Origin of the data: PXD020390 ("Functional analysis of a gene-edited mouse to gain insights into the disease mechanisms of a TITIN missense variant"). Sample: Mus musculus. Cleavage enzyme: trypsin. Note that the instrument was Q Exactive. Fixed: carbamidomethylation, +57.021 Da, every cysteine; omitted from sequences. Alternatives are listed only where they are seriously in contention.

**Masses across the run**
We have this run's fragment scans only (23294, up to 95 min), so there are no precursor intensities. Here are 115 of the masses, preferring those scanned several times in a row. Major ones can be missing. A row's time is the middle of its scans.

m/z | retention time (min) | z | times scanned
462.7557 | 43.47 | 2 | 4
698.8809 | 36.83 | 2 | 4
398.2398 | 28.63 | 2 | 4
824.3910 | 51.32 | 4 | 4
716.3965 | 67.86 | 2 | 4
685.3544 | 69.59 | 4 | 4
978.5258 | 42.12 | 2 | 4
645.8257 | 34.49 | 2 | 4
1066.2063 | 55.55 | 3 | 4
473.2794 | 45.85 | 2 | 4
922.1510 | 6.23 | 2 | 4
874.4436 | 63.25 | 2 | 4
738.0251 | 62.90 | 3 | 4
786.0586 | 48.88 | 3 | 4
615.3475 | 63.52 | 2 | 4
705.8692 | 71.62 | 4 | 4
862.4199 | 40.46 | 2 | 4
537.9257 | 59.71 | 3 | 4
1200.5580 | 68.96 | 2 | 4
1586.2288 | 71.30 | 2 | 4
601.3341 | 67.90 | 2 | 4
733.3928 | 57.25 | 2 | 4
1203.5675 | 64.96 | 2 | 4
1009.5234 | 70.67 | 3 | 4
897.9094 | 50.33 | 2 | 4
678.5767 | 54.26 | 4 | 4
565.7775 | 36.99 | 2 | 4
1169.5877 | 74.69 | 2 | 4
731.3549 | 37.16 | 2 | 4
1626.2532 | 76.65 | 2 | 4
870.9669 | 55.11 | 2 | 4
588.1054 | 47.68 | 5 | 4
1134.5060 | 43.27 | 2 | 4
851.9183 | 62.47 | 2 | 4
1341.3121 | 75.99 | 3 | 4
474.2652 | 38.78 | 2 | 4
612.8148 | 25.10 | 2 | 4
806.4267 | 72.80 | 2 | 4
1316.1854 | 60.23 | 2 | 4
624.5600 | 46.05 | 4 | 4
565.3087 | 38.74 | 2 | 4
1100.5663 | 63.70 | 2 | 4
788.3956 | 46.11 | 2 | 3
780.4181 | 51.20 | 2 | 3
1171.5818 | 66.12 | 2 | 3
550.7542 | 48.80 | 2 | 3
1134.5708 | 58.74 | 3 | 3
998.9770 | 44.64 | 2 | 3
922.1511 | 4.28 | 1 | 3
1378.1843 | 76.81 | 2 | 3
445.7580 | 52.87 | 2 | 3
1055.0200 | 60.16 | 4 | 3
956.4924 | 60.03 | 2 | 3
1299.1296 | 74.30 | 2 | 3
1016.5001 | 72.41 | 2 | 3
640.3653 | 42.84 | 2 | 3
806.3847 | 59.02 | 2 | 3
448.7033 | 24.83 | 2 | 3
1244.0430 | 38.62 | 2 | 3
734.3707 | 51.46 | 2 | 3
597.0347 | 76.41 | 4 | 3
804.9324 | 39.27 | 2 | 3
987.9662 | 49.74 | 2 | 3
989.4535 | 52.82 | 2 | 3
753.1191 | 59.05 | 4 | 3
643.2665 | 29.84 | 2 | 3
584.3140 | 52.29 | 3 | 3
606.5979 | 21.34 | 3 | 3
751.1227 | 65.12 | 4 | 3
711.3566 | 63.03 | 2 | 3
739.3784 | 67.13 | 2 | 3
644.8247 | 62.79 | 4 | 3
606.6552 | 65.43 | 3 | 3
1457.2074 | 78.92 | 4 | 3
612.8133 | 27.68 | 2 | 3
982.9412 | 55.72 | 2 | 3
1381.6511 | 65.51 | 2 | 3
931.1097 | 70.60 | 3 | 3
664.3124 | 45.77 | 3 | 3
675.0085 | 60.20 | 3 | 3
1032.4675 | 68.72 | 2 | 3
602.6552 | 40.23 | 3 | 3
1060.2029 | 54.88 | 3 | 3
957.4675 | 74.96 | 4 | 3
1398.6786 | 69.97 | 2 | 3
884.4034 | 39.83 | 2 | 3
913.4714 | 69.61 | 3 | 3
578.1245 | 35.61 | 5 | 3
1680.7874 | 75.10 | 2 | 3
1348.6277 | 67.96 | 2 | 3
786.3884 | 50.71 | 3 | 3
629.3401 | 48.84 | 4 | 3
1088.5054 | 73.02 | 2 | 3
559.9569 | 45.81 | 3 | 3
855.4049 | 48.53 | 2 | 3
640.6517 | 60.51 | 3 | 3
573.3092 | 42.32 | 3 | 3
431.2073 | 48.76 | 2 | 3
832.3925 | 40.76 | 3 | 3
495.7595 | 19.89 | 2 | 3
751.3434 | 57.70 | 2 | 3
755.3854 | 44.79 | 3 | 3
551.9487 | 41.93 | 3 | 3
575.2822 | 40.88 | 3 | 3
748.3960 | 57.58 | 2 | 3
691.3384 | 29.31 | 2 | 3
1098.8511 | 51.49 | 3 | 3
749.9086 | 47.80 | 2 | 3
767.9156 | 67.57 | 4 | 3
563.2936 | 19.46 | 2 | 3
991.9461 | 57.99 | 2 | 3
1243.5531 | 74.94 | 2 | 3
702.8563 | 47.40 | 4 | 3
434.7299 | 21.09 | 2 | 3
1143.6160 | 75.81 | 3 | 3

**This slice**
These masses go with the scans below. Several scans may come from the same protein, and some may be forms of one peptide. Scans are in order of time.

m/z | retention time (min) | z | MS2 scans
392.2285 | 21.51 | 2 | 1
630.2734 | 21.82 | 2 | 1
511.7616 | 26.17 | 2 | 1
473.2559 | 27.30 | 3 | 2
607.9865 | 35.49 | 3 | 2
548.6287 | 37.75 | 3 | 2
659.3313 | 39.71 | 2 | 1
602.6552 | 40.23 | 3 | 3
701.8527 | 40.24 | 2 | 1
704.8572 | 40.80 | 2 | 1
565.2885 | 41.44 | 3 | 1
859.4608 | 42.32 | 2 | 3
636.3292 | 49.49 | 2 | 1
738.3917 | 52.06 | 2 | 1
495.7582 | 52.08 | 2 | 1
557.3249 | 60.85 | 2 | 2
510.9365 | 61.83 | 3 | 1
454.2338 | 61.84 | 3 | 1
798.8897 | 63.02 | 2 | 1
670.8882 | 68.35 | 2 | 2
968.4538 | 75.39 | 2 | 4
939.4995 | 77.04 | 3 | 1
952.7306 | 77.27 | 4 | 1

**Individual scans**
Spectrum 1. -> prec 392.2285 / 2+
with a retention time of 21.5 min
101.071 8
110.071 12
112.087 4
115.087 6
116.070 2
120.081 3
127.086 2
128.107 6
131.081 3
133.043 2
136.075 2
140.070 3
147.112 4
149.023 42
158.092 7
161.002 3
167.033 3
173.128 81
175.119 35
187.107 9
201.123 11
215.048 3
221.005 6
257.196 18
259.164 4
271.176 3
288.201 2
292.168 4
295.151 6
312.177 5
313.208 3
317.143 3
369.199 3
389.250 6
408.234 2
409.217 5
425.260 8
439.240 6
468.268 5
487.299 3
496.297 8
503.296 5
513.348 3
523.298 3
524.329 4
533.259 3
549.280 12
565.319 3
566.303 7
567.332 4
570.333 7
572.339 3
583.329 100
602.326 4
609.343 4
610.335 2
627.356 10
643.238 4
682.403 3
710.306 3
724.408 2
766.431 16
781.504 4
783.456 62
What each peak is: {"175.119": "y1 +R", "312.177": "y2 +H", "425.260": "y3 +L", "496.297": "y4 +A", "583.329": "y5 +S", "292.168": "y5(2+)", "682.403": "y6 +V", "201.123": "b2 +TV", "158.092": "y1-NH3", "295.151": "y2-NH3", "408.234": "y3-NH3", "565.319": "y5-H2O", "566.303": "y5-NH3", "173.128": "a2", "187.107": "internal-VS", "409.217": "internal-SALH", "110.071": "imm. H", "112.087": "imm. R-NH3"}
Candidate peptides:
#1 TVSALHR (very strong)
From: Myosin-6 (Myh6, Q02566) (or a close relative)

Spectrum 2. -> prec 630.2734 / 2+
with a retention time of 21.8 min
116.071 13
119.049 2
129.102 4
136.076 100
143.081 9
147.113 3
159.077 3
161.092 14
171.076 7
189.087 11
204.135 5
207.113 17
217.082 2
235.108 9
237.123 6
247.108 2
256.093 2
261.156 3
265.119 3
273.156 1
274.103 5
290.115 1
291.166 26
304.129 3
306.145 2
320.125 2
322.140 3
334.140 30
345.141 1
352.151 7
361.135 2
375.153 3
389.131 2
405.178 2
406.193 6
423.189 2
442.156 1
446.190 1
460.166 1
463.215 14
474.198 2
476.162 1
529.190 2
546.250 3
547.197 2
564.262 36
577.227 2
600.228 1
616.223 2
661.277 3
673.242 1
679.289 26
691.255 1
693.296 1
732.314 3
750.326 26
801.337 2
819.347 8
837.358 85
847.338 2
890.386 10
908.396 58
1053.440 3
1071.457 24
What each peak is: {"147.113": "y1 +K", "204.135": "y2 +G", "291.166": "y3 +S", "406.193": "y4 +D", "463.215": "y5 +G", "564.262": "y6 +T", "679.289": "y7 +D", "750.326": "y8 +A", "837.358": "y9 +S", "908.396": "y10 +A", "1071.457": "y11 +Y", "189.087": "b2 +ST", "352.151": "b3 +Y", "423.189": "b4 +A", "129.102": "y1-H2O", "273.156": "y3-H2O", "446.190": "y5-NH3", "546.250": "y6-H2O", "661.277": "y7-H2O", "732.314": "y8-H2O", "819.347": "y9-H2O", "890.386": "y10-H2O", "1053.440": "y11-H2O", "171.076": "b2-H2O", "334.140": "b3-H2O", "405.178": "b4-H2O", "161.092": "a2", "159.077": "internal-AS", "207.113": "internal-YA-CO", "217.082": "internal-DT", "235.108": "internal-YA", "237.123": "internal-TY-CO", "247.108": "internal-TY-H2O", "256.093": "internal-SAD-H2O", "265.119": "internal-TY", "274.103": "internal-SAD", "304.129": "internal-YAS-H2O", "322.140": "internal-YAS", "345.141": "internal-ASAD", "361.135": "internal-TGDS", "375.153": "internal-SADT", "389.131": "internal-DTGD", "136.076": "imm. Y"}
Candidate peptides:
#1 STYASADTGDSGK (very strong)
From: Myosin-6 (Myh6, Q02566)

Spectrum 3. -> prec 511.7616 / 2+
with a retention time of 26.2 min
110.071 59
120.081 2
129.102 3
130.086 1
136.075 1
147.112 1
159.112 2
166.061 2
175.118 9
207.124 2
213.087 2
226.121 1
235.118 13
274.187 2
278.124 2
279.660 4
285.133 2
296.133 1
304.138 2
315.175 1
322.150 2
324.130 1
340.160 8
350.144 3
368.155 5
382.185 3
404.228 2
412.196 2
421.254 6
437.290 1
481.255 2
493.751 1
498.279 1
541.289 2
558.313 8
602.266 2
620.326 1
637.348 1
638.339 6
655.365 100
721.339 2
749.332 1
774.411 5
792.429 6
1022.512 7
What each peak is: {"175.118": "y1 +R", "274.187": "y2 +V", "421.254": "y3 +F", "558.313": "y4 +H", "279.660": "y4(2+)", "655.365": "y5 +P", "792.429": "y6 +H", "368.155": "b3 +(fo)-TTH", "602.266": "b5 +PH", "749.332": "b6 +F", "404.228": "y3-NH3", "541.289": "y4-NH3", "638.339": "y5-NH3", "213.087": "b2-H2O", "350.144": "b3-H2O", "340.160": "a3", "721.339": "a6", "1022.512": "parent", "207.124": "internal-HP-CO", "235.118": "internal-HP", "285.133": "internal-HF", "382.185": "internal-PHF", "481.255": "internal-PHFV", "110.071": "imm. H", "120.081": "imm. F"}
Candidate peptides:
#1 (fo)-TTHPHFVR (strong)
From: Myosin-6 (Myh6, Q02566) (or a close relative)

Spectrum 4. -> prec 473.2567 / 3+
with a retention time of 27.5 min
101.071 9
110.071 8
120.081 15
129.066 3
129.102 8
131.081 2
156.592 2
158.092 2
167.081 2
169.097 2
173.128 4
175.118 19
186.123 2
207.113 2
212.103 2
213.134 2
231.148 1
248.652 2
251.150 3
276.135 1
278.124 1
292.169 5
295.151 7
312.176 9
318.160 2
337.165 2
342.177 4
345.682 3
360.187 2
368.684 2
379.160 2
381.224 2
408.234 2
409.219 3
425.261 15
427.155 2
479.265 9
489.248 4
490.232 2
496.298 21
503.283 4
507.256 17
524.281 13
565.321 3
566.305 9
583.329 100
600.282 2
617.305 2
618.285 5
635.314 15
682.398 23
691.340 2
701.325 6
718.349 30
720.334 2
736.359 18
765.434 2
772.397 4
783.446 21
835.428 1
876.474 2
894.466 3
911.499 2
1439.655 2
Relative to scan 1, this peptide measures about 634.31 Da heavier. Shared peaks include that scan's y1, y2, y3, y4, y5, y5(2+) and y6. Moved by the same mass: that scan's b2 to 835.428 (b8 here).
What each peak is: {"175.118": "y1 +R", "312.176": "y2 +H", "156.592": "y2(2+)", "425.261": "y3 +L", "213.134": "y3(2+)", "496.298": "y4 +A", "248.652": "y4(2+)", "583.329": "y5 +S", "292.169": "y5(2+)", "682.398": "y6 +V", "783.446": "y7 +T", "911.499": "y8 +Q", "186.123": "b2 +KG", "360.187": "b4 +SS", "507.256": "b5 +F", "635.314": "b6 +Q", "318.160": "b6(2+)", "736.359": "b7 +T", "368.684": "b7(2+)", "835.428": "b8 +V", "158.092": "y1-NH3", "295.151": "y2-NH3", "408.234": "y3-NH3", "565.321": "y5-H2O", "566.305": "y5-NH3", "765.434": "y7-H2O", "169.097": "b2-NH3", "342.177": "b4-H2O", "489.248": "b5-H2O", "490.232": "b5-NH3", "617.305": "b6-H2O", "618.285": "b6-NH3", "718.349": "b7-H2O", "251.150": "internal-LH", "276.135": "internal-FQ", "379.160": "internal-GSSF", "409.219": "internal-SALH", "101.071": "imm. Q", "110.071": "imm. H", "120.081": "imm. F"}
Candidate peptides:
#1 KGSSFQTVSALHR (very strong)
From: Myosin-6 (Myh6, Q02566) (or a close relative)

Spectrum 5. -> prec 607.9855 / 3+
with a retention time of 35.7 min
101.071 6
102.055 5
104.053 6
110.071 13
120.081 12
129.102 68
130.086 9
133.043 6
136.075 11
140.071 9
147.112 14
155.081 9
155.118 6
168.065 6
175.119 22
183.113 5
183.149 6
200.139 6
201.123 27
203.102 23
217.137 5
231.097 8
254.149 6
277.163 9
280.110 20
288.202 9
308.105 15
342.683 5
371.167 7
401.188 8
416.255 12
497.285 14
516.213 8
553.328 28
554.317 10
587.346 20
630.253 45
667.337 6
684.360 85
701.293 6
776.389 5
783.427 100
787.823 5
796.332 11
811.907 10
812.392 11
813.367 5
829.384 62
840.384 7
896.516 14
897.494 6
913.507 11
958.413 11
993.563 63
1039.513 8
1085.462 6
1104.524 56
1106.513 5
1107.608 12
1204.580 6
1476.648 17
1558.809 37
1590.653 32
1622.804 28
What each peak is: {"175.119": "y1 +R", "288.202": "y2 +L", "277.163": "y4(2+) +HQ", "684.360": "y5 +M", "342.683": "y5(2+)", "783.427": "y6 +V", "896.516": "y7 +L", "993.563": "y8 +P", "497.285": "y8(2+)", "1107.608": "y9 +N", "1622.804": "y14", "811.907": "y14(2+)", "200.139": "b2 +KA", "829.384": "b8", "1039.513": "b10 +PL", "667.337": "y5-NH3", "1558.809": "y14-CH4SO", "183.113": "b2-NH3", "155.081": "internal-PG", "254.149": "internal-PGV", "401.188": "internal-PGVM(ox)", "516.213": "internal-PGVM(ox)D", "630.253": "internal-PGVM(ox)DN", "101.071": "imm. Q", "104.053": "imm. M", "110.071": "imm. H"}
Candidate peptides:
#1 KAPGVM(ox)DNPLVMHQLR (very strong)
From: Myosin-6 (Myh6, Q02566)

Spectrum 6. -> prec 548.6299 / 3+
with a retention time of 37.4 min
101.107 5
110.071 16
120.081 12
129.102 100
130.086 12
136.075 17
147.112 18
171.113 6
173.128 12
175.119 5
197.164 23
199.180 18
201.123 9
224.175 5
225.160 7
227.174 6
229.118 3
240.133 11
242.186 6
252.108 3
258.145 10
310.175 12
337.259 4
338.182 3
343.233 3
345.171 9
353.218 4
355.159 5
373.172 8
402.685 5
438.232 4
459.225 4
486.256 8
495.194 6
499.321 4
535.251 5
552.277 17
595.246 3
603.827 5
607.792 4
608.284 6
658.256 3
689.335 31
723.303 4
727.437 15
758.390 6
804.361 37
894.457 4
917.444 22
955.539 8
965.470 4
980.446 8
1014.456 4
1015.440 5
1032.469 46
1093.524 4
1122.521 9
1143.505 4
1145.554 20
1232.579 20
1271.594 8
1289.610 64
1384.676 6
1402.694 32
What each peak is: {"147.112": "y1 +K", "310.175": "y2 +Y", "438.232": "y3 +Q", "552.277": "y4 +N", "689.335": "y5 +H", "345.171": "y5(2+)", "804.361": "y6 +D", "402.685": "y6(2+)", "917.444": "y7 +I", "459.225": "y7(2+)", "1032.469": "y8 +D", "1145.554": "y9 +L", "1232.579": "y10 +S", "1289.610": "y11 +G", "1402.694": "y12 +L", "758.390": "y13(2+) +L", "242.186": "b2 +KL", "499.321": "b5 +LGS", "727.437": "b7 +LD", "955.539": "b9 +ID", "603.827": "b11(2+) +HN", "129.102": "y1-H2O", "130.086": "y1-NH3", "535.251": "y4-NH3", "1014.456": "y8-H2O", "1015.440": "y8-NH3", "607.792": "y10-H2O(2+)", "608.284": "y10-NH3(2+)", "1271.594": "y11-H2O", "1384.676": "y12-H2O", "224.175": "b2-H2O", "225.160": "b2-NH3", "337.259": "b3-H2O", "101.107": "a1", "171.113": "internal-LG", "173.128": "internal-SL-CO", "199.180": "internal-LL-CO", "201.123": "internal-SL", "227.174": "internal-LL", "229.118": "internal-LD", "240.133": "internal-LGS-H2O", "252.108": "internal-HN", "258.145": "internal-LGS", "373.172": "internal-GSLD", "495.194": "internal-DHNQ", "110.071": "imm. H", "136.075": "imm. Y"}
Candidate peptides:
#1 KLLGSLDIDHNQYK (very strong)
From: Myosin-6 (Myh6, Q02566) (or a close relative)

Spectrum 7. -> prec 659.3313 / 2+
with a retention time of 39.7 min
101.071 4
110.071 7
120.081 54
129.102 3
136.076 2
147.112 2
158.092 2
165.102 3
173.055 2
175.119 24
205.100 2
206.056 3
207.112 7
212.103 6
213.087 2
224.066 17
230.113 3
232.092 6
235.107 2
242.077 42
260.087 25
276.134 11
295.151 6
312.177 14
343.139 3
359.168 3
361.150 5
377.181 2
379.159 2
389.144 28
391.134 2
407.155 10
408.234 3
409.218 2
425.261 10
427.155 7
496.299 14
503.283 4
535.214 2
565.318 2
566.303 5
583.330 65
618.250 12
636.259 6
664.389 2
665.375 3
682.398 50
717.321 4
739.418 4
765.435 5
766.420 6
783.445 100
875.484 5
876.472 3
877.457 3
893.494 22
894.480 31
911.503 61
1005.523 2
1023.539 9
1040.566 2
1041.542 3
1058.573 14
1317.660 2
Relative to scan 4, the neutral mass is about 100.10 Da lighter. The peaks in common include scan 4's y1, y2, y3, y4, y5, y6, y7 and y8. Shifted by that mass: scan 4's b4 to 260.087 (b3 here), b5 to 407.155 (b4 here), b6 to 535.214 (b5 here), b7 to 636.259 (b6 here).
What each peak is: {"175.119": "y1 +R", "312.177": "y2 +H", "425.261": "y3 +L", "496.299": "y4 +A", "583.330": "y5 +S", "682.398": "y6 +V", "783.445": "y7 +T", "911.503": "y8 +Q", "1058.573": "y9 +F", "173.055": "b2 +(fo)-GS", "260.087": "b3 +S", "407.155": "b4 +F", "535.214": "b5 +Q", "636.259": "b6 +T", "158.092": "y1-NH3", "295.151": "y2-NH3", "408.234": "y3-NH3", "565.318": "y5-H2O", "566.303": "y5-NH3", "664.389": "y6-H2O", "665.375": "y6-NH3", "765.435": "y7-H2O", "766.420": "y7-NH3", "893.494": "y8-H2O", "894.480": "y8-NH3", "1040.566": "y9-H2O", "1041.542": "y9-NH3", "242.077": "b3-H2O", "389.144": "b4-H2O", "618.250": "b6-H2O", "717.321": "b7-H2O", "232.092": "a3", "379.159": "a4", "1317.660": "parent", "207.112": "internal-SF-CO", "212.103": "internal-QT-H2O", "230.113": "internal-QT", "235.107": "internal-SF", "276.134": "internal-FQ", "359.168": "internal-FQT-H2O", "377.181": "internal-FQT", "409.218": "internal-SALH", "101.071": "imm. Q", "110.071": "imm. H", "120.081": "imm. F"}
Candidate peptides:
#1 (fo)-GSSFQTVSALHR (strong)
From: Myosin-6 (Myh6, Q02566) (or a close relative)

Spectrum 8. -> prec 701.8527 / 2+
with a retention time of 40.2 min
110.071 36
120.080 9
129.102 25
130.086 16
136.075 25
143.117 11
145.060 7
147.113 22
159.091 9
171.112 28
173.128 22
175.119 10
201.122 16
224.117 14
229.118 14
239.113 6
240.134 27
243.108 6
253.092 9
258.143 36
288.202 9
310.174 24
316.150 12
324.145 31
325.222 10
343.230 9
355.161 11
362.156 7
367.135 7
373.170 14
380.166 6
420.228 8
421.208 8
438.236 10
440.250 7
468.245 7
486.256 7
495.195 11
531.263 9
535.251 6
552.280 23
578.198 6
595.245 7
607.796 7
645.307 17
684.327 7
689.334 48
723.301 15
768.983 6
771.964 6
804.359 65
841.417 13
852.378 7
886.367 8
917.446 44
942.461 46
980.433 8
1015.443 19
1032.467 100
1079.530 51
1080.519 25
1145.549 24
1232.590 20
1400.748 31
Relative to scan 6, this peptide measures about 241.18 Da lighter. Recurring here: scan 6's y3, y4, y5, y6, y7, y8, y9 and y10. Moved by the same mass: scan 6's b5 to 258.143 (b3 here), b7 to 486.256 (b5 here).
What each peak is: {"147.113": "y1 +K", "310.174": "y2 +Y", "438.236": "y3 +Q", "552.280": "y4 +N", "689.334": "y5 +H", "804.359": "y6 +D", "917.446": "y7 +I", "1032.467": "y8 +D", "1145.549": "y9 +L", "1232.590": "y10 +S", "645.307": "y11(2+) +G", "171.112": "b2 +LG", "258.143": "b3 +S", "486.256": "b5 +LD", "129.102": "y1-H2O", "130.086": "y1-NH3", "421.208": "y3-NH3", "535.251": "y4-NH3", "1015.443": "y8-NH3", "607.796": "y10-H2O(2+)", "240.134": "b3-H2O", "468.245": "b5-H2O", "143.117": "a2", "145.060": "internal-GS", "173.128": "internal-SL-CO", "201.122": "internal-SL", "229.118": "internal-LD", "243.108": "internal-NQ", "253.092": "internal-DH", "316.150": "internal-SLD", "367.135": "internal-DHN", "373.170": "internal-GSLD", "380.166": "internal-HNQ", "495.195": "internal-DHNQ", "110.071": "imm. H", "136.075": "imm. Y"}
Candidate peptides:
#1 LGSLDIDHNQYK (very strong)
From: Myosin-6 (Myh6, Q02566) (or a close relative)

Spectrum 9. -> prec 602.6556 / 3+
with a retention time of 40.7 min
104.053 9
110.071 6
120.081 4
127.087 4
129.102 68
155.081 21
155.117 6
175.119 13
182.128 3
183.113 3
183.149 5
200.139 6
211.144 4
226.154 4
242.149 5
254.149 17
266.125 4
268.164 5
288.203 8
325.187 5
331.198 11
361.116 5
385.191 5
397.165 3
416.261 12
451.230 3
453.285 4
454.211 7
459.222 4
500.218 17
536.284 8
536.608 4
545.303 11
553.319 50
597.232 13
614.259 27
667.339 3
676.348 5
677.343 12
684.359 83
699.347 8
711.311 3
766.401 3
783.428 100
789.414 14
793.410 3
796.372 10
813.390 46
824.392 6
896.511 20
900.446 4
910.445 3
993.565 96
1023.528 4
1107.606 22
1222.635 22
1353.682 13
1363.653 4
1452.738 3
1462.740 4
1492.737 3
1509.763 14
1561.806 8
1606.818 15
Against scan 5, this peptide measures about 15.99 Da lighter. Recurring here: that scan's b2, y1, y2, y5, y6, y7, y8 and y9. Moved by the same mass: scan 5's b8 to 813.390, b10 to 1023.528, y14 to 1606.818.
What each peak is: {"175.119": "y1 +R", "288.203": "y2 +L", "416.261": "y3 +Q", "553.319": "y4 +H", "684.359": "y5 +M", "783.428": "y6 +V", "896.511": "y7 +L", "993.565": "y8 +P", "1107.606": "y9 +N", "1222.635": "y10 +D", "1353.682": "y11 +M", "677.343": "y11(2+)", "1452.738": "y12 +V", "1509.763": "y13 +G", "1606.818": "y14 +P", "200.139": "b2 +KA", "453.285": "b5 +PGV", "699.347": "b7 +MD", "813.390": "b8 +N", "910.445": "b9 +P", "1023.528": "b10 +L", "667.339": "y5-NH3", "766.401": "y6-NH3", "1492.737": "y13-NH3", "182.128": "b2-H2O", "183.113": "b2-NH3", "796.372": "b8-NH3", "127.087": "internal-PG-CO", "155.081": "internal-PG", "183.149": "internal-PL-CO", "211.144": "internal-PL", "242.149": "internal-QL", "254.149": "internal-PGV", "266.125": "internal-HQ", "325.187": "internal-NPL", "361.116": "internal-MDN", "385.191": "internal-PGVM", "397.165": "internal-MHQ", "500.218": "internal-PGVMD", "614.259": "internal-PGVMDN", "104.053": "imm. M", "110.071": "imm. H"}
Candidate peptides:
#1 KAPGVMDNPLVMHQLR (very strong)
From: Myosin-6 (Myh6, Q02566)

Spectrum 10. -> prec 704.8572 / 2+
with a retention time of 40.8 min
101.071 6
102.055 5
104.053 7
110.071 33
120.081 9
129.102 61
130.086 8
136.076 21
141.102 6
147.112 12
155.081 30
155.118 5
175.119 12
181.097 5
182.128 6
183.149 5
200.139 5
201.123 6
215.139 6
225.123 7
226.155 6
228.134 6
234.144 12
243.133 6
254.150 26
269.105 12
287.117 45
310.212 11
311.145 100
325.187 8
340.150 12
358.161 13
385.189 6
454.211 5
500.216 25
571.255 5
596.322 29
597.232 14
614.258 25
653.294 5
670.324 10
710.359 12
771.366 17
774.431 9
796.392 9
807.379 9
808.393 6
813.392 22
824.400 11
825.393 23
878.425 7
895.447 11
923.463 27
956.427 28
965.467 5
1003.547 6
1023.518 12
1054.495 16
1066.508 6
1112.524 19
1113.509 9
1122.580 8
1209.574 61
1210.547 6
Compared with scan 9, this peptide measures about 397.25 Da lighter. Shared peaks include that scan's b2, b8 and b10. Shifted by that mass: scan 9's y5 to 287.117 (y2 here), y8 to 596.322 (y5 here), y9 to 710.359 (y6 here), y10 to 825.393 (y7 here), y11 to 956.427 (y8 here).
What each peak is: {"287.117": "y2 +MH", "596.322": "y5 +PLV", "710.359": "y6 +N", "825.393": "y7 +D", "956.427": "y8 +M", "1112.524": "y10 +GV", "1209.574": "y11 +P", "200.139": "b2 +KA", "813.392": "b8", "1023.518": "b10 +PL", "1122.580": "b11 +V", "269.105": "y2-H2O", "807.379": "y7-H2O", "182.128": "b2-H2O", "254.150": "internal-PGV", "310.212": "internal-PLV", "325.187": "internal-NPL", "385.189": "internal-PGVM", "500.216": "internal-PGVMD", "614.258": "internal-PGVMDN", "104.053": "imm. M", "110.071": "imm. H"}
Candidate peptides:
#1 KAPGVMDNPLVMH (very strong)
From: Myosin-6 (Myh6, Q02566)

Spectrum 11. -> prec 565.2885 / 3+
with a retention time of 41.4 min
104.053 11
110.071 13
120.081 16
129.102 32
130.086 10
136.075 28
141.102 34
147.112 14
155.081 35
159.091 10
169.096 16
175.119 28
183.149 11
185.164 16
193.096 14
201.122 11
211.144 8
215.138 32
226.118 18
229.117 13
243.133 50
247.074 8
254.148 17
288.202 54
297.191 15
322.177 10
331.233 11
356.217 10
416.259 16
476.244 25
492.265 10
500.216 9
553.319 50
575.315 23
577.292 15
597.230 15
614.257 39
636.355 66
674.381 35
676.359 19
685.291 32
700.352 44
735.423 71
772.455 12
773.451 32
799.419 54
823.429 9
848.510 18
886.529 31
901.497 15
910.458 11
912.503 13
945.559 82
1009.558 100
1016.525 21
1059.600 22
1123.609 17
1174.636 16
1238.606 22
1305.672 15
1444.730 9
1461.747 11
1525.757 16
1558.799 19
Against scan 9, this peptide measures about 112.10 Da lighter. The peaks in common include that scan's y1, y2, y3 and y4.
What each peak is: {"175.119": "y1 +R", "288.202": "y2 +L", "416.259": "y3 +Q", "553.319": "y4 +H", "700.352": "y5 +M(ox)", "799.419": "y6 +V", "912.503": "y7 +L", "1009.558": "y8 +P", "1123.609": "y9 +N", "1525.757": "y13", "169.096": "b2 +AP", "226.118": "b3 +G", "685.291": "b7", "636.355": "y5-CH4SO", "735.423": "y6-CH4SO", "848.510": "y7-CH4SO", "945.559": "y8-CH4SO", "1059.600": "y9-CH4SO", "1305.672": "y11-CH4SO", "1461.747": "y13-CH4SO", "1558.799": "y14-CH4SO", "141.102": "a2", "254.148": "internal-PGV", "500.216": "internal-PGVMD", "614.257": "internal-PGVMDN", "104.053": "imm. M", "110.071": "imm. H"}
Candidate peptides:
#1 APGVMDNPLVM(ox)HQLR (very strong)
From: Myosin-6 (Myh6, Q02566)

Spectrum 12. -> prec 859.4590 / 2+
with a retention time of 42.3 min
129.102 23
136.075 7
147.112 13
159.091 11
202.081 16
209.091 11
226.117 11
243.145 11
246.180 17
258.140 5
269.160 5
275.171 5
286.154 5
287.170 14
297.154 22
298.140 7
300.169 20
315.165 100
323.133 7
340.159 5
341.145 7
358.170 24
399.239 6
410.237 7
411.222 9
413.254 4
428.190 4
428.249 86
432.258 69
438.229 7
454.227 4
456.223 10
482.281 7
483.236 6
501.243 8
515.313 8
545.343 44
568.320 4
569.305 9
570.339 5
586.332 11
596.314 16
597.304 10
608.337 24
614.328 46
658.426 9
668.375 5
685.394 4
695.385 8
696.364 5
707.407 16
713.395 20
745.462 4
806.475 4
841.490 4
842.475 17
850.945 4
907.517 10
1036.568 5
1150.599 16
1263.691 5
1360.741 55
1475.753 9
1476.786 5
What each peak is: {"147.112": "y1 +K", "275.171": "y2 +Q", "438.229": "y3 +Y", "608.337": "y5 +GL", "707.407": "y6 +V", "806.475": "y7 +V", "907.517": "y8 +T", "1036.568": "y9 +E", "1150.599": "y10 +N", "1263.691": "y11 +L", "1360.741": "y12 +P", "1475.753": "y13 +D", "243.145": "b2 +NK", "358.170": "b3 +D", "129.102": "y1-H2O", "258.140": "y2-NH3", "226.117": "b2-NH3", "340.159": "b3-H2O", "341.145": "b3-NH3", "850.945": "parent-NH3(2+)", "454.227": "internal-PLNE", "136.075": "imm. Y"}
Candidate peptides:
#1 NKDPLNETVVGLYQK (very strong)
From: Myosin-6 (Myh6, Q02566) (or a close relative)

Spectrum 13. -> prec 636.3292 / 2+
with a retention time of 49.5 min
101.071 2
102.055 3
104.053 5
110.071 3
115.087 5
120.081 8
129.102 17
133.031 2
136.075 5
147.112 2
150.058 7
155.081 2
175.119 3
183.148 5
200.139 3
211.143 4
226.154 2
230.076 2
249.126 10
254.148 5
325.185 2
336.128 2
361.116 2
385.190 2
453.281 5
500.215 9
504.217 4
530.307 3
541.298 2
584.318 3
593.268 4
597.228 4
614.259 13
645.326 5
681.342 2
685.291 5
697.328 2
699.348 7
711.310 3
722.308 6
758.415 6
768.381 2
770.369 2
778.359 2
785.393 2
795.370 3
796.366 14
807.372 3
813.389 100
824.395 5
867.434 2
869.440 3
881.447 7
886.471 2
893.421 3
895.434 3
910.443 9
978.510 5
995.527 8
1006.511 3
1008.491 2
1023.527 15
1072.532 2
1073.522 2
Compared with scan 10, this peptide measures about 137.06 Da lighter. Recurring here: that scan's b2, b8 and b10. Shifted by that mass: scan 10's y2 to 150.058 (y1 here).
What each peak is: {"150.058": "y1 +M", "249.126": "y2 +V", "200.139": "b2 +KA", "453.281": "b5 +PGV", "584.318": "b6 +M", "699.348": "b7 +D", "813.389": "b8 +N", "910.443": "b9 +P", "1023.527": "b10 +L", "681.342": "b7-H2O", "796.366": "b8-NH3", "893.421": "b9-NH3", "785.393": "a8", "995.527": "a10", "155.081": "internal-PG", "183.148": "internal-PL-CO", "211.143": "internal-PL", "230.076": "internal-DN", "254.148": "internal-PGV", "325.185": "internal-NPL", "361.116": "internal-MDN", "385.190": "internal-PGVM", "500.215": "internal-PGVMD", "614.259": "internal-PGVMDN", "104.053": "imm. M"}
Candidate peptides:
#1 KAPGVMDNPLVM (very strong)
From: Myosin-6 (Myh6, Q02566)

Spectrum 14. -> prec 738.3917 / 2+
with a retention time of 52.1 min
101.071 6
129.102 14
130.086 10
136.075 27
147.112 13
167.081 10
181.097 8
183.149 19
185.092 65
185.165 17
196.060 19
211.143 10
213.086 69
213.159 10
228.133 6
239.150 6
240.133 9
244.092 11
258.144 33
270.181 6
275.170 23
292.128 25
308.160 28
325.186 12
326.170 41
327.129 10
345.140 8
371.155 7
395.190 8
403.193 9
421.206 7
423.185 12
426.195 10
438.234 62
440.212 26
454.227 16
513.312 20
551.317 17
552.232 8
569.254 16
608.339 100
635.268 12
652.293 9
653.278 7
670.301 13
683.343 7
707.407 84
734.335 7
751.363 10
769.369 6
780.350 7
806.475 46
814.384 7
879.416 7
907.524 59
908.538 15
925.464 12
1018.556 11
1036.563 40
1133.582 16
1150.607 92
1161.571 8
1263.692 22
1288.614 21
Relative to scan 12, this peptide measures about 242.13 Da lighter. Shared peaks include that scan's y3, y5, y6, y7, y8, y9, y10 and y11.
What each peak is: {"147.112": "y1 +K", "275.170": "y2 +Q", "438.234": "y3 +Y", "551.317": "y4 +L", "608.339": "y5 +G", "707.407": "y6 +V", "806.475": "y7 +V", "907.524": "y8 +T", "1036.563": "y9 +E", "1150.607": "y10 +N", "1263.692": "y11 +L", "213.086": "b2 +DP", "326.170": "b3 +L", "440.212": "b4 +N", "569.254": "b5 +E", "670.301": "b6 +T", "769.369": "b7 +V", "925.464": "b9 +VG", "129.102": "y1-H2O", "130.086": "y1-NH3", "258.144": "y2-NH3", "421.206": "y3-NH3", "1018.556": "y9-H2O", "1133.582": "y10-NH3", "308.160": "b3-H2O", "423.185": "b4-NH3", "552.232": "b5-NH3", "652.293": "b6-H2O", "653.278": "b6-NH3", "751.363": "b7-H2O", "185.092": "a2", "183.149": "internal-PL-CO", "211.143": "internal-PL", "228.133": "internal-LN", "244.092": "internal-NE", "270.181": "internal-VGL", "292.128": "internal-YQ", "325.186": "internal-PLN", "327.129": "internal-NET-H2O", "345.140": "internal-NET", "454.227": "internal-PLNE", "101.071": "imm. Q", "136.075": "imm. Y"}
Candidate peptides:
#1 DPLNETVVGLYQK (very strong)
From: Myosin-6 (Myh6, Q02566) (or a close relative)

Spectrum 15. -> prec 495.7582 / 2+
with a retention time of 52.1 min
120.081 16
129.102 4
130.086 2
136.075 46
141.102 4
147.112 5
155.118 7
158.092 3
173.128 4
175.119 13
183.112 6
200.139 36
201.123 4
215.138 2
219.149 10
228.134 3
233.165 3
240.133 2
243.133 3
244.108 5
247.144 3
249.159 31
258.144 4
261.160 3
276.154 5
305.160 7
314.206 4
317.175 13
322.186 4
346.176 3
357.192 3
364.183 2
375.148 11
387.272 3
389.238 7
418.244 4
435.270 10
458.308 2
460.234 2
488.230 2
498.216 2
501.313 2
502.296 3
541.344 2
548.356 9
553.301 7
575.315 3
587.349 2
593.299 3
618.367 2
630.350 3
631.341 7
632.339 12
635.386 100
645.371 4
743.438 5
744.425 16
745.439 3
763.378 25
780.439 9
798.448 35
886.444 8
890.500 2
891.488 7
What each peak is: {"147.112": "y1 +K", "276.154": "y2 +E", "389.238": "y3 +L", "575.315": "y4 +W", "632.339": "y5 +G", "763.378": "y6 +M", "228.134": "b2 +NI", "129.102": "y1-H2O", "130.086": "y1-NH3", "258.144": "y2-H2O", "200.139": "a2"}
Candidate peptides:
#1 NIMGWLEK (strong)
From: Myosin-6 (Myh6, Q02566)

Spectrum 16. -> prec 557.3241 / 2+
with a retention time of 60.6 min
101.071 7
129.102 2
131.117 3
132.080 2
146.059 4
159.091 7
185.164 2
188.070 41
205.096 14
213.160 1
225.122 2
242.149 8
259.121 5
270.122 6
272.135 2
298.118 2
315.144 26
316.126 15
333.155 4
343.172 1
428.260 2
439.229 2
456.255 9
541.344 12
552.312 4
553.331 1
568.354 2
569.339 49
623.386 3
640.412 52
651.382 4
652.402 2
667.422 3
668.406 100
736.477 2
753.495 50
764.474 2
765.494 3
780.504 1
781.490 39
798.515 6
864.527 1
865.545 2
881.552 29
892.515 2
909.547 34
What each peak is: {"205.096": "y1 +W", "333.155": "y2 +Q", "272.135": "b2 +RD", "343.172": "b3 +A", "456.255": "b4 +L", "569.339": "b5 +L", "668.406": "b6 +V", "781.490": "b7 +I", "909.547": "b8 +Q", "315.144": "y2-H2O", "316.126": "y2-NH3", "439.229": "b4-NH3", "552.312": "b5-NH3", "651.382": "b6-NH3", "892.515": "b8-NH3", "428.260": "a4", "541.344": "a5", "640.412": "a6", "753.495": "a7", "881.552": "a8", "185.164": "internal-LV-CO", "213.160": "internal-LV", "242.149": "internal-IQ", "101.071": "imm. Q", "159.091": "imm. W"}
Candidate peptides:
#1 RDALLVIQW (very strong)
From: Myosin-6 (Myh6, Q02566)

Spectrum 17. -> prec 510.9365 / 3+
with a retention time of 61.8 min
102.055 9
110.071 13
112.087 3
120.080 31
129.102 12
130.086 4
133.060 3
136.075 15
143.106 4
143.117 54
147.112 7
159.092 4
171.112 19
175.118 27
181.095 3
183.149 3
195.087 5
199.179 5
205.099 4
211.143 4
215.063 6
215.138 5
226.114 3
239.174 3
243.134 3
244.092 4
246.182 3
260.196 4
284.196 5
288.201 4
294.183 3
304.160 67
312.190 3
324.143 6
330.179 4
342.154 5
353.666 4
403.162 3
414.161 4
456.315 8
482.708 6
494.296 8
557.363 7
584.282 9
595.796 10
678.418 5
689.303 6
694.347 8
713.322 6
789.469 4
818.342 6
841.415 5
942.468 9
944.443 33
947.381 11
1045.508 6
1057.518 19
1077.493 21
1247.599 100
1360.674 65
What each peak is: {"175.118": "y1 +R", "304.160": "y2 +E", "353.666": "y5(2+) +MRD", "482.708": "y7(2+) +EE", "1077.493": "y8 +L", "595.796": "y9(2+) +L", "1247.599": "y10 +G", "1360.674": "y11 +L", "171.112": "b2 +GL", "284.196": "b3 +L", "689.303": "y5-NH3", "818.342": "y6-NH3", "947.381": "y7-NH3", "678.418": "b7-H2O", "143.117": "a2", "215.138": "internal-LE-CO", "243.134": "internal-LE", "102.055": "imm. E", "112.087": "imm. R-NH3"}
Candidate peptides:
#1 GLLGLLEEMRDER (very strong)
From: Myosin-6 (Myh6, Q02566) (or a close relative)

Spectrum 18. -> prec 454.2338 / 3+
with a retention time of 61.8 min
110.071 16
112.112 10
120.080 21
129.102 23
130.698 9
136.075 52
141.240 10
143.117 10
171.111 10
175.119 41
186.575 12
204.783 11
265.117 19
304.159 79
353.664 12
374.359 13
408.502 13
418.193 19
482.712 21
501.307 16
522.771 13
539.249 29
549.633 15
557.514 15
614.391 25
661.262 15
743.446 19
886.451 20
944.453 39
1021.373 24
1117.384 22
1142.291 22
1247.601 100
Against scan 17, this peptide measures about 170.11 Da lighter. The peaks in common include scan 17's y1, y2, y5(2+), y7(2+) and y10.
What each peak is: {"175.119": "y1 +R", "304.159": "y2 +E", "353.664": "y5(2+) +MRD", "418.193": "y6(2+) +E", "482.712": "y7(2+) +E", "539.249": "y8(2+) +L", "1247.601": "y10 +GL", "171.111": "b2 +LG", "143.117": "a2"}
Candidate peptides:
#1 LGLLEEMRDER (very strong)
From: Myosin-6 (Myh6, Q02566) (or a close relative)

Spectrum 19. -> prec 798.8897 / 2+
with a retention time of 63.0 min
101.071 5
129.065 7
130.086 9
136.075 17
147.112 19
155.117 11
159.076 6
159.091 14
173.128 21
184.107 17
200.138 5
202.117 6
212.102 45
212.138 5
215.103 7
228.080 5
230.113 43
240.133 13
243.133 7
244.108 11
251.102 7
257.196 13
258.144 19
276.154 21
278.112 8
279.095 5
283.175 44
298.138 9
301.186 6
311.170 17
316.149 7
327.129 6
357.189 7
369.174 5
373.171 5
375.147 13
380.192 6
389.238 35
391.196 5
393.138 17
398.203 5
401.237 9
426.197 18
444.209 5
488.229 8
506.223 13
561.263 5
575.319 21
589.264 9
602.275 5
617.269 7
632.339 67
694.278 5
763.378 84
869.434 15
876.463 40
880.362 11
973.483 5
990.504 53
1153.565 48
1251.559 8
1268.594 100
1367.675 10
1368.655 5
Compared with scan 15, the neutral mass is about 606.26 Da heavier. The peaks in common include that scan's y1, y2, y3, y4, y5 and y6.
What each peak is: {"147.112": "y1 +K", "276.154": "y2 +E", "389.238": "y3 +L", "575.319": "y4 +W", "632.339": "y5 +G", "763.378": "y6 +M", "876.463": "y7 +I", "990.504": "y8 +N", "1153.565": "y9 +Y", "1268.594": "y10 +D", "129.065": "b2 +AG", "230.113": "b3 +T", "444.209": "b5 +VD", "130.086": "y1-NH3", "258.144": "y2-H2O", "973.483": "y8-NH3", "1251.559": "y10-NH3", "212.102": "b3-H2O", "311.170": "b4-H2O", "426.197": "b5-H2O", "589.264": "b6-H2O", "101.071": "a2", "202.117": "a3", "159.076": "internal-GT", "215.103": "internal-VD", "243.133": "internal-LE", "244.108": "internal-GW", "251.102": "internal-DY-CO", "278.112": "internal-YN", "279.095": "internal-DY", "298.138": "internal-TVD-H2O", "316.149": "internal-TVD", "357.189": "internal-GWL", "373.171": "internal-GTVD", "375.147": "internal-MGW", "391.196": "internal-YNI", "393.138": "internal-DYN", "488.229": "internal-IMGW", "506.223": "internal-DYNI", "136.075": "imm. Y", "159.091": "imm. W"}
Candidate peptides:
#1 AGTVDYNIMGWLEK (very strong)
From: Myosin-6 (Myh6, Q02566)

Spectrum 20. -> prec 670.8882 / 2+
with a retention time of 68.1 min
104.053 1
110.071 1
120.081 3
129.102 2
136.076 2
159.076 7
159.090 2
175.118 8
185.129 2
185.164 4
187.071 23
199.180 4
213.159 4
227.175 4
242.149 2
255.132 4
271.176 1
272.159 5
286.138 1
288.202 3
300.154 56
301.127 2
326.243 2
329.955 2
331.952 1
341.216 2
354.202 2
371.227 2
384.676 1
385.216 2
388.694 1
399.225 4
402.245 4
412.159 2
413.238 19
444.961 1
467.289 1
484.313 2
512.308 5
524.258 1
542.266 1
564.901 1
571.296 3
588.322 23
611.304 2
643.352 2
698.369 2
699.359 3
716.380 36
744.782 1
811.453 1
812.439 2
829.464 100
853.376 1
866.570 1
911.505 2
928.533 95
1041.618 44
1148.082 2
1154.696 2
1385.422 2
What each peak is: {"175.118": "y1 +R", "288.202": "y2 +I", "402.245": "y3 +N", "588.322": "y4 +W", "716.380": "y5 +Q", "829.464": "y6 +I", "928.533": "y7 +V", "1041.618": "y8 +L", "1154.696": "y9 +L", "187.071": "b2 +DA", "300.154": "b3 +L", "413.238": "b4 +L", "512.308": "b5 +V", "271.176": "y2-NH3", "385.216": "y3-NH3", "571.296": "y4-NH3", "699.359": "y5-NH3", "812.439": "y6-NH3", "911.505": "y7-NH3", "159.076": "a2", "272.159": "a3", "484.313": "a5", "185.129": "internal-AL", "185.164": "internal-LV-CO", "199.180": "internal-LL-CO", "213.159": "internal-LV", "227.175": "internal-LL", "242.149": "internal-IQ", "301.127": "internal-WN", "326.243": "internal-LLV", "341.216": "internal-VIQ", "159.090": "imm. W"}
Candidate peptides:
#1 DALLVIQWNIR (very strong)
From: Myosin-6 (Myh6, Q02566)

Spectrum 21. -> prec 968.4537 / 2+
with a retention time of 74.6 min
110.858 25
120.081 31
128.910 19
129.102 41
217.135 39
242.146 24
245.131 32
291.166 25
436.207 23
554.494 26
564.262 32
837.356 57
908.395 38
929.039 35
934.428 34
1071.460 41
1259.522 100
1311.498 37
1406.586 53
Compared with scan 2, this peptide measures about 676.36 Da heavier. The peaks in common include scan 2's y3, y6, y9, y10 and y11.
What each peak is: {"291.166": "y3 +SGK", "564.262": "y6 +TGD", "837.356": "y9 +SAD", "908.395": "y10 +A", "1071.460": "y11 +Y", "245.131": "b2 +LM", "129.102": "y1-H2O", "217.135": "a2", "120.081": "imm. F"}
Candidate peptides:
#1 LMATLFSTYASADTGDSGK (strong)
From: Myosin-6 (Myh6, Q02566)

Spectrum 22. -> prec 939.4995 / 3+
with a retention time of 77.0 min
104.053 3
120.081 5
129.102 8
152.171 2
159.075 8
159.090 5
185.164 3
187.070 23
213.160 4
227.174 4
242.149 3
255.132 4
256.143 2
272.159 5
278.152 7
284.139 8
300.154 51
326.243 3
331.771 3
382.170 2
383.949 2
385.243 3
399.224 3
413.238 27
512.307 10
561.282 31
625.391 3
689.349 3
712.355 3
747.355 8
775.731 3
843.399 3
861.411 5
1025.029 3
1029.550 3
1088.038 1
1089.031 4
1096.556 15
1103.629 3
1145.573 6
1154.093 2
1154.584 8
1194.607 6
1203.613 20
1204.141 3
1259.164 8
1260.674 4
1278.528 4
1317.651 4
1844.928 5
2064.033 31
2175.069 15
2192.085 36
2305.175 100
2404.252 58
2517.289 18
Relative to scan 20, the neutral mass is about 1475.71 Da heavier. Shared peaks include scan 20's b2, b3, b4 and b5. Shifted by that mass: scan 20's y4 to 2064.033 (y16 here), y5 to 2192.085 (y17 here), y6 to 2305.175 (y18 here), y7 to 2404.252 (y19 here), y8 to 2517.289 (y20 here).
What each peak is: {"278.152": "y2 +MK", "561.282": "y4 +PW", "747.355": "y5 +W", "861.411": "y6 +N", "1145.573": "y9 +GVK", "712.355": "y11(2+) +FM", "2064.033": "y16", "2192.085": "y17 +Q", "1096.556": "y17(2+)", "2305.175": "y18 +I", "2404.252": "y19 +V", "2517.289": "y20 +L", "1259.164": "y20(2+)", "187.070": "b2 +DA", "300.154": "b3 +L", "413.238": "b4 +L", "512.307": "b5 +V", "625.391": "b6 +I", "129.102": "y1-H2O", "2175.069": "y17-NH3", "1088.038": "y17-NH3(2+)", "159.075": "a2", "272.159": "a3", "385.243": "a4", "185.164": "internal-LV-CO", "213.160": "internal-LV", "227.174": "internal-LL", "242.149": "internal-IQ", "256.143": "internal-WP-CO", "284.139": "internal-WP", "326.243": "internal-LLV", "104.053": "imm. M", "120.081": "imm. F", "159.090": "imm. W"}
Candidate peptides:
#1 DALLVIQWNIRAFMGVKNWPWMK (very strong)
From: Myosin-6 (Myh6, Q02566)

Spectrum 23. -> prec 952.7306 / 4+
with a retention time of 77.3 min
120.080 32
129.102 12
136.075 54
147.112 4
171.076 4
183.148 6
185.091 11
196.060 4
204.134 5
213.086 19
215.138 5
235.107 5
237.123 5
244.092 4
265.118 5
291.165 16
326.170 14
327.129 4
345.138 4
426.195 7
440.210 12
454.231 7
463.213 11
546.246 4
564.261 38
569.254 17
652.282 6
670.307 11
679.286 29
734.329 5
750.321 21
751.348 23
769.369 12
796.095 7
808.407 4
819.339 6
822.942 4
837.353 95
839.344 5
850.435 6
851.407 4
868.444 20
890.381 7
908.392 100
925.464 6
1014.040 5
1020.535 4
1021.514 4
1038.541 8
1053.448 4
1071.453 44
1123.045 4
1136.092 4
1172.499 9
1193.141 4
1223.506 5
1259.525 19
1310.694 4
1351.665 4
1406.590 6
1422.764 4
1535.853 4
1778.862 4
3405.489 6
Against scan 21, this peptide measures about 1872.00 Da heavier. Shared peaks include that scan's y3, y6, y9, y10 and y11.
What each peak is: {"147.112": "y1 +K", "204.134": "y2 +G", "291.165": "y3 +S", "463.213": "y5 +GD", "564.261": "y6 +T", "679.286": "y7 +D", "750.321": "y8 +A", "837.353": "y9 +S", "908.392": "y10 +A", "1071.453": "y11 +Y", "1172.499": "y12 +T", "1259.525": "y13 +S", "1406.590": "y14 +F", "213.086": "b2 +DP", "326.170": "b3 +L", "440.210": "b4 +N", "569.254": "b5 +E", "670.307": "b6 +T", "769.369": "b7 +V", "868.444": "b8 +V", "925.464": "b9 +G", "1038.541": "b10 +L", "129.102": "y1-H2O", "546.246": "y6-H2O", "819.339": "y9-H2O", "890.381": "y10-H2O", "1053.448": "y11-H2O", "850.435": "b8-H2O", "851.407": "b8-NH3", "1020.535": "b10-H2O", "1021.514": "b10-NH3", "1136.092": "b21-H2O(2+)", "1193.141": "b22-NH3(2+)", "185.091": "a2", "215.138": "internal-TL", "235.107": "internal-FS", "237.123": "internal-TY-CO", "244.092": "internal-NE", "265.118": "internal-TY", "327.129": "internal-NET-H2O", "345.138": "internal-NET", "454.231": "internal-PLNE", "120.080": "imm. F", "136.075": "imm. Y"}
Candidate peptides:
#1 DPLNETVVGLYQKSSLKLMATLFSTYASADTGDSGK (very strong)
From: Myosin-6 (Myh6, Q02566)

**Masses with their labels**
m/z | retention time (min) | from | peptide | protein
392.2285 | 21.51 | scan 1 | TVSALHR | Myh6 (or a close relative)
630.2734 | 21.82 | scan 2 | STYASADTGDSGK | Myh6
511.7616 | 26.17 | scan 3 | (fo)-TTHPHFVR | Myh6 (or a close relative)
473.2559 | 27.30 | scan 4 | KGSSFQTVSALHR | Myh6 (or a close relative)
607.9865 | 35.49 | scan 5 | KAPGVM(ox)DNPLVMHQLR | Myh6
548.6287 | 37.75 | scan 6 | KLLGSLDIDHNQYK | Myh6 (or a close relative)
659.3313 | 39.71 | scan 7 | (fo)-GSSFQTVSALHR | Myh6 (or a close relative)
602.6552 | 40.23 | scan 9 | KAPGVMDNPLVMHQLR | Myh6
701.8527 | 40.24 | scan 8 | LGSLDIDHNQYK | Myh6 (or a close relative)
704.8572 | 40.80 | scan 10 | KAPGVMDNPLVMH | Myh6
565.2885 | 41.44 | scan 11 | APGVMDNPLVM(ox)HQLR | Myh6
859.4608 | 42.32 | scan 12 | NKDPLNETVVGLYQK | Myh6 (or a close relative)
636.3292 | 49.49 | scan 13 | KAPGVMDNPLVM | Myh6
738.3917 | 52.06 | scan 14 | DPLNETVVGLYQK | Myh6 (or a close relative)
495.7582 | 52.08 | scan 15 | NIMGWLEK | Myh6
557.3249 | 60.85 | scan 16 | RDALLVIQW | Myh6
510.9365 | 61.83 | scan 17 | GLLGLLEEMRDER | Myh6 (or a close relative)
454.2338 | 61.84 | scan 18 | LGLLEEMRDER | Myh6 (or a close relative)
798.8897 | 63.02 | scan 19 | AGTVDYNIMGWLEK | Myh6
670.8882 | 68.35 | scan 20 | DALLVIQWNIR | Myh6
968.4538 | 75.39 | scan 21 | LMATLFSTYASADTGDSGK | Myh6
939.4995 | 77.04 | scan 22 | DALLVIQWNIRAFMGVKNWPWMK | Myh6
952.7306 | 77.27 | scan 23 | DPLNETVVGLYQKSSLKLMATLFSTYASADTGDSGK | Myh6

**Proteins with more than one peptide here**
- Scans 1, 2, 3, 4, 5, 6, 7, 8, 9, 10, 11, 12, 13, 14, 15, 16, 17, 18, 19, 20, 21, 22 and 23: 22 peptides of Myosin-6 (Myh6, Q02566). These scans cover residues 584-635, 642-654, 666-673, 681-696, 746-759, 770-782 and 810-833 of its 1938 residues. 10 of the peptides could also come from a close relative.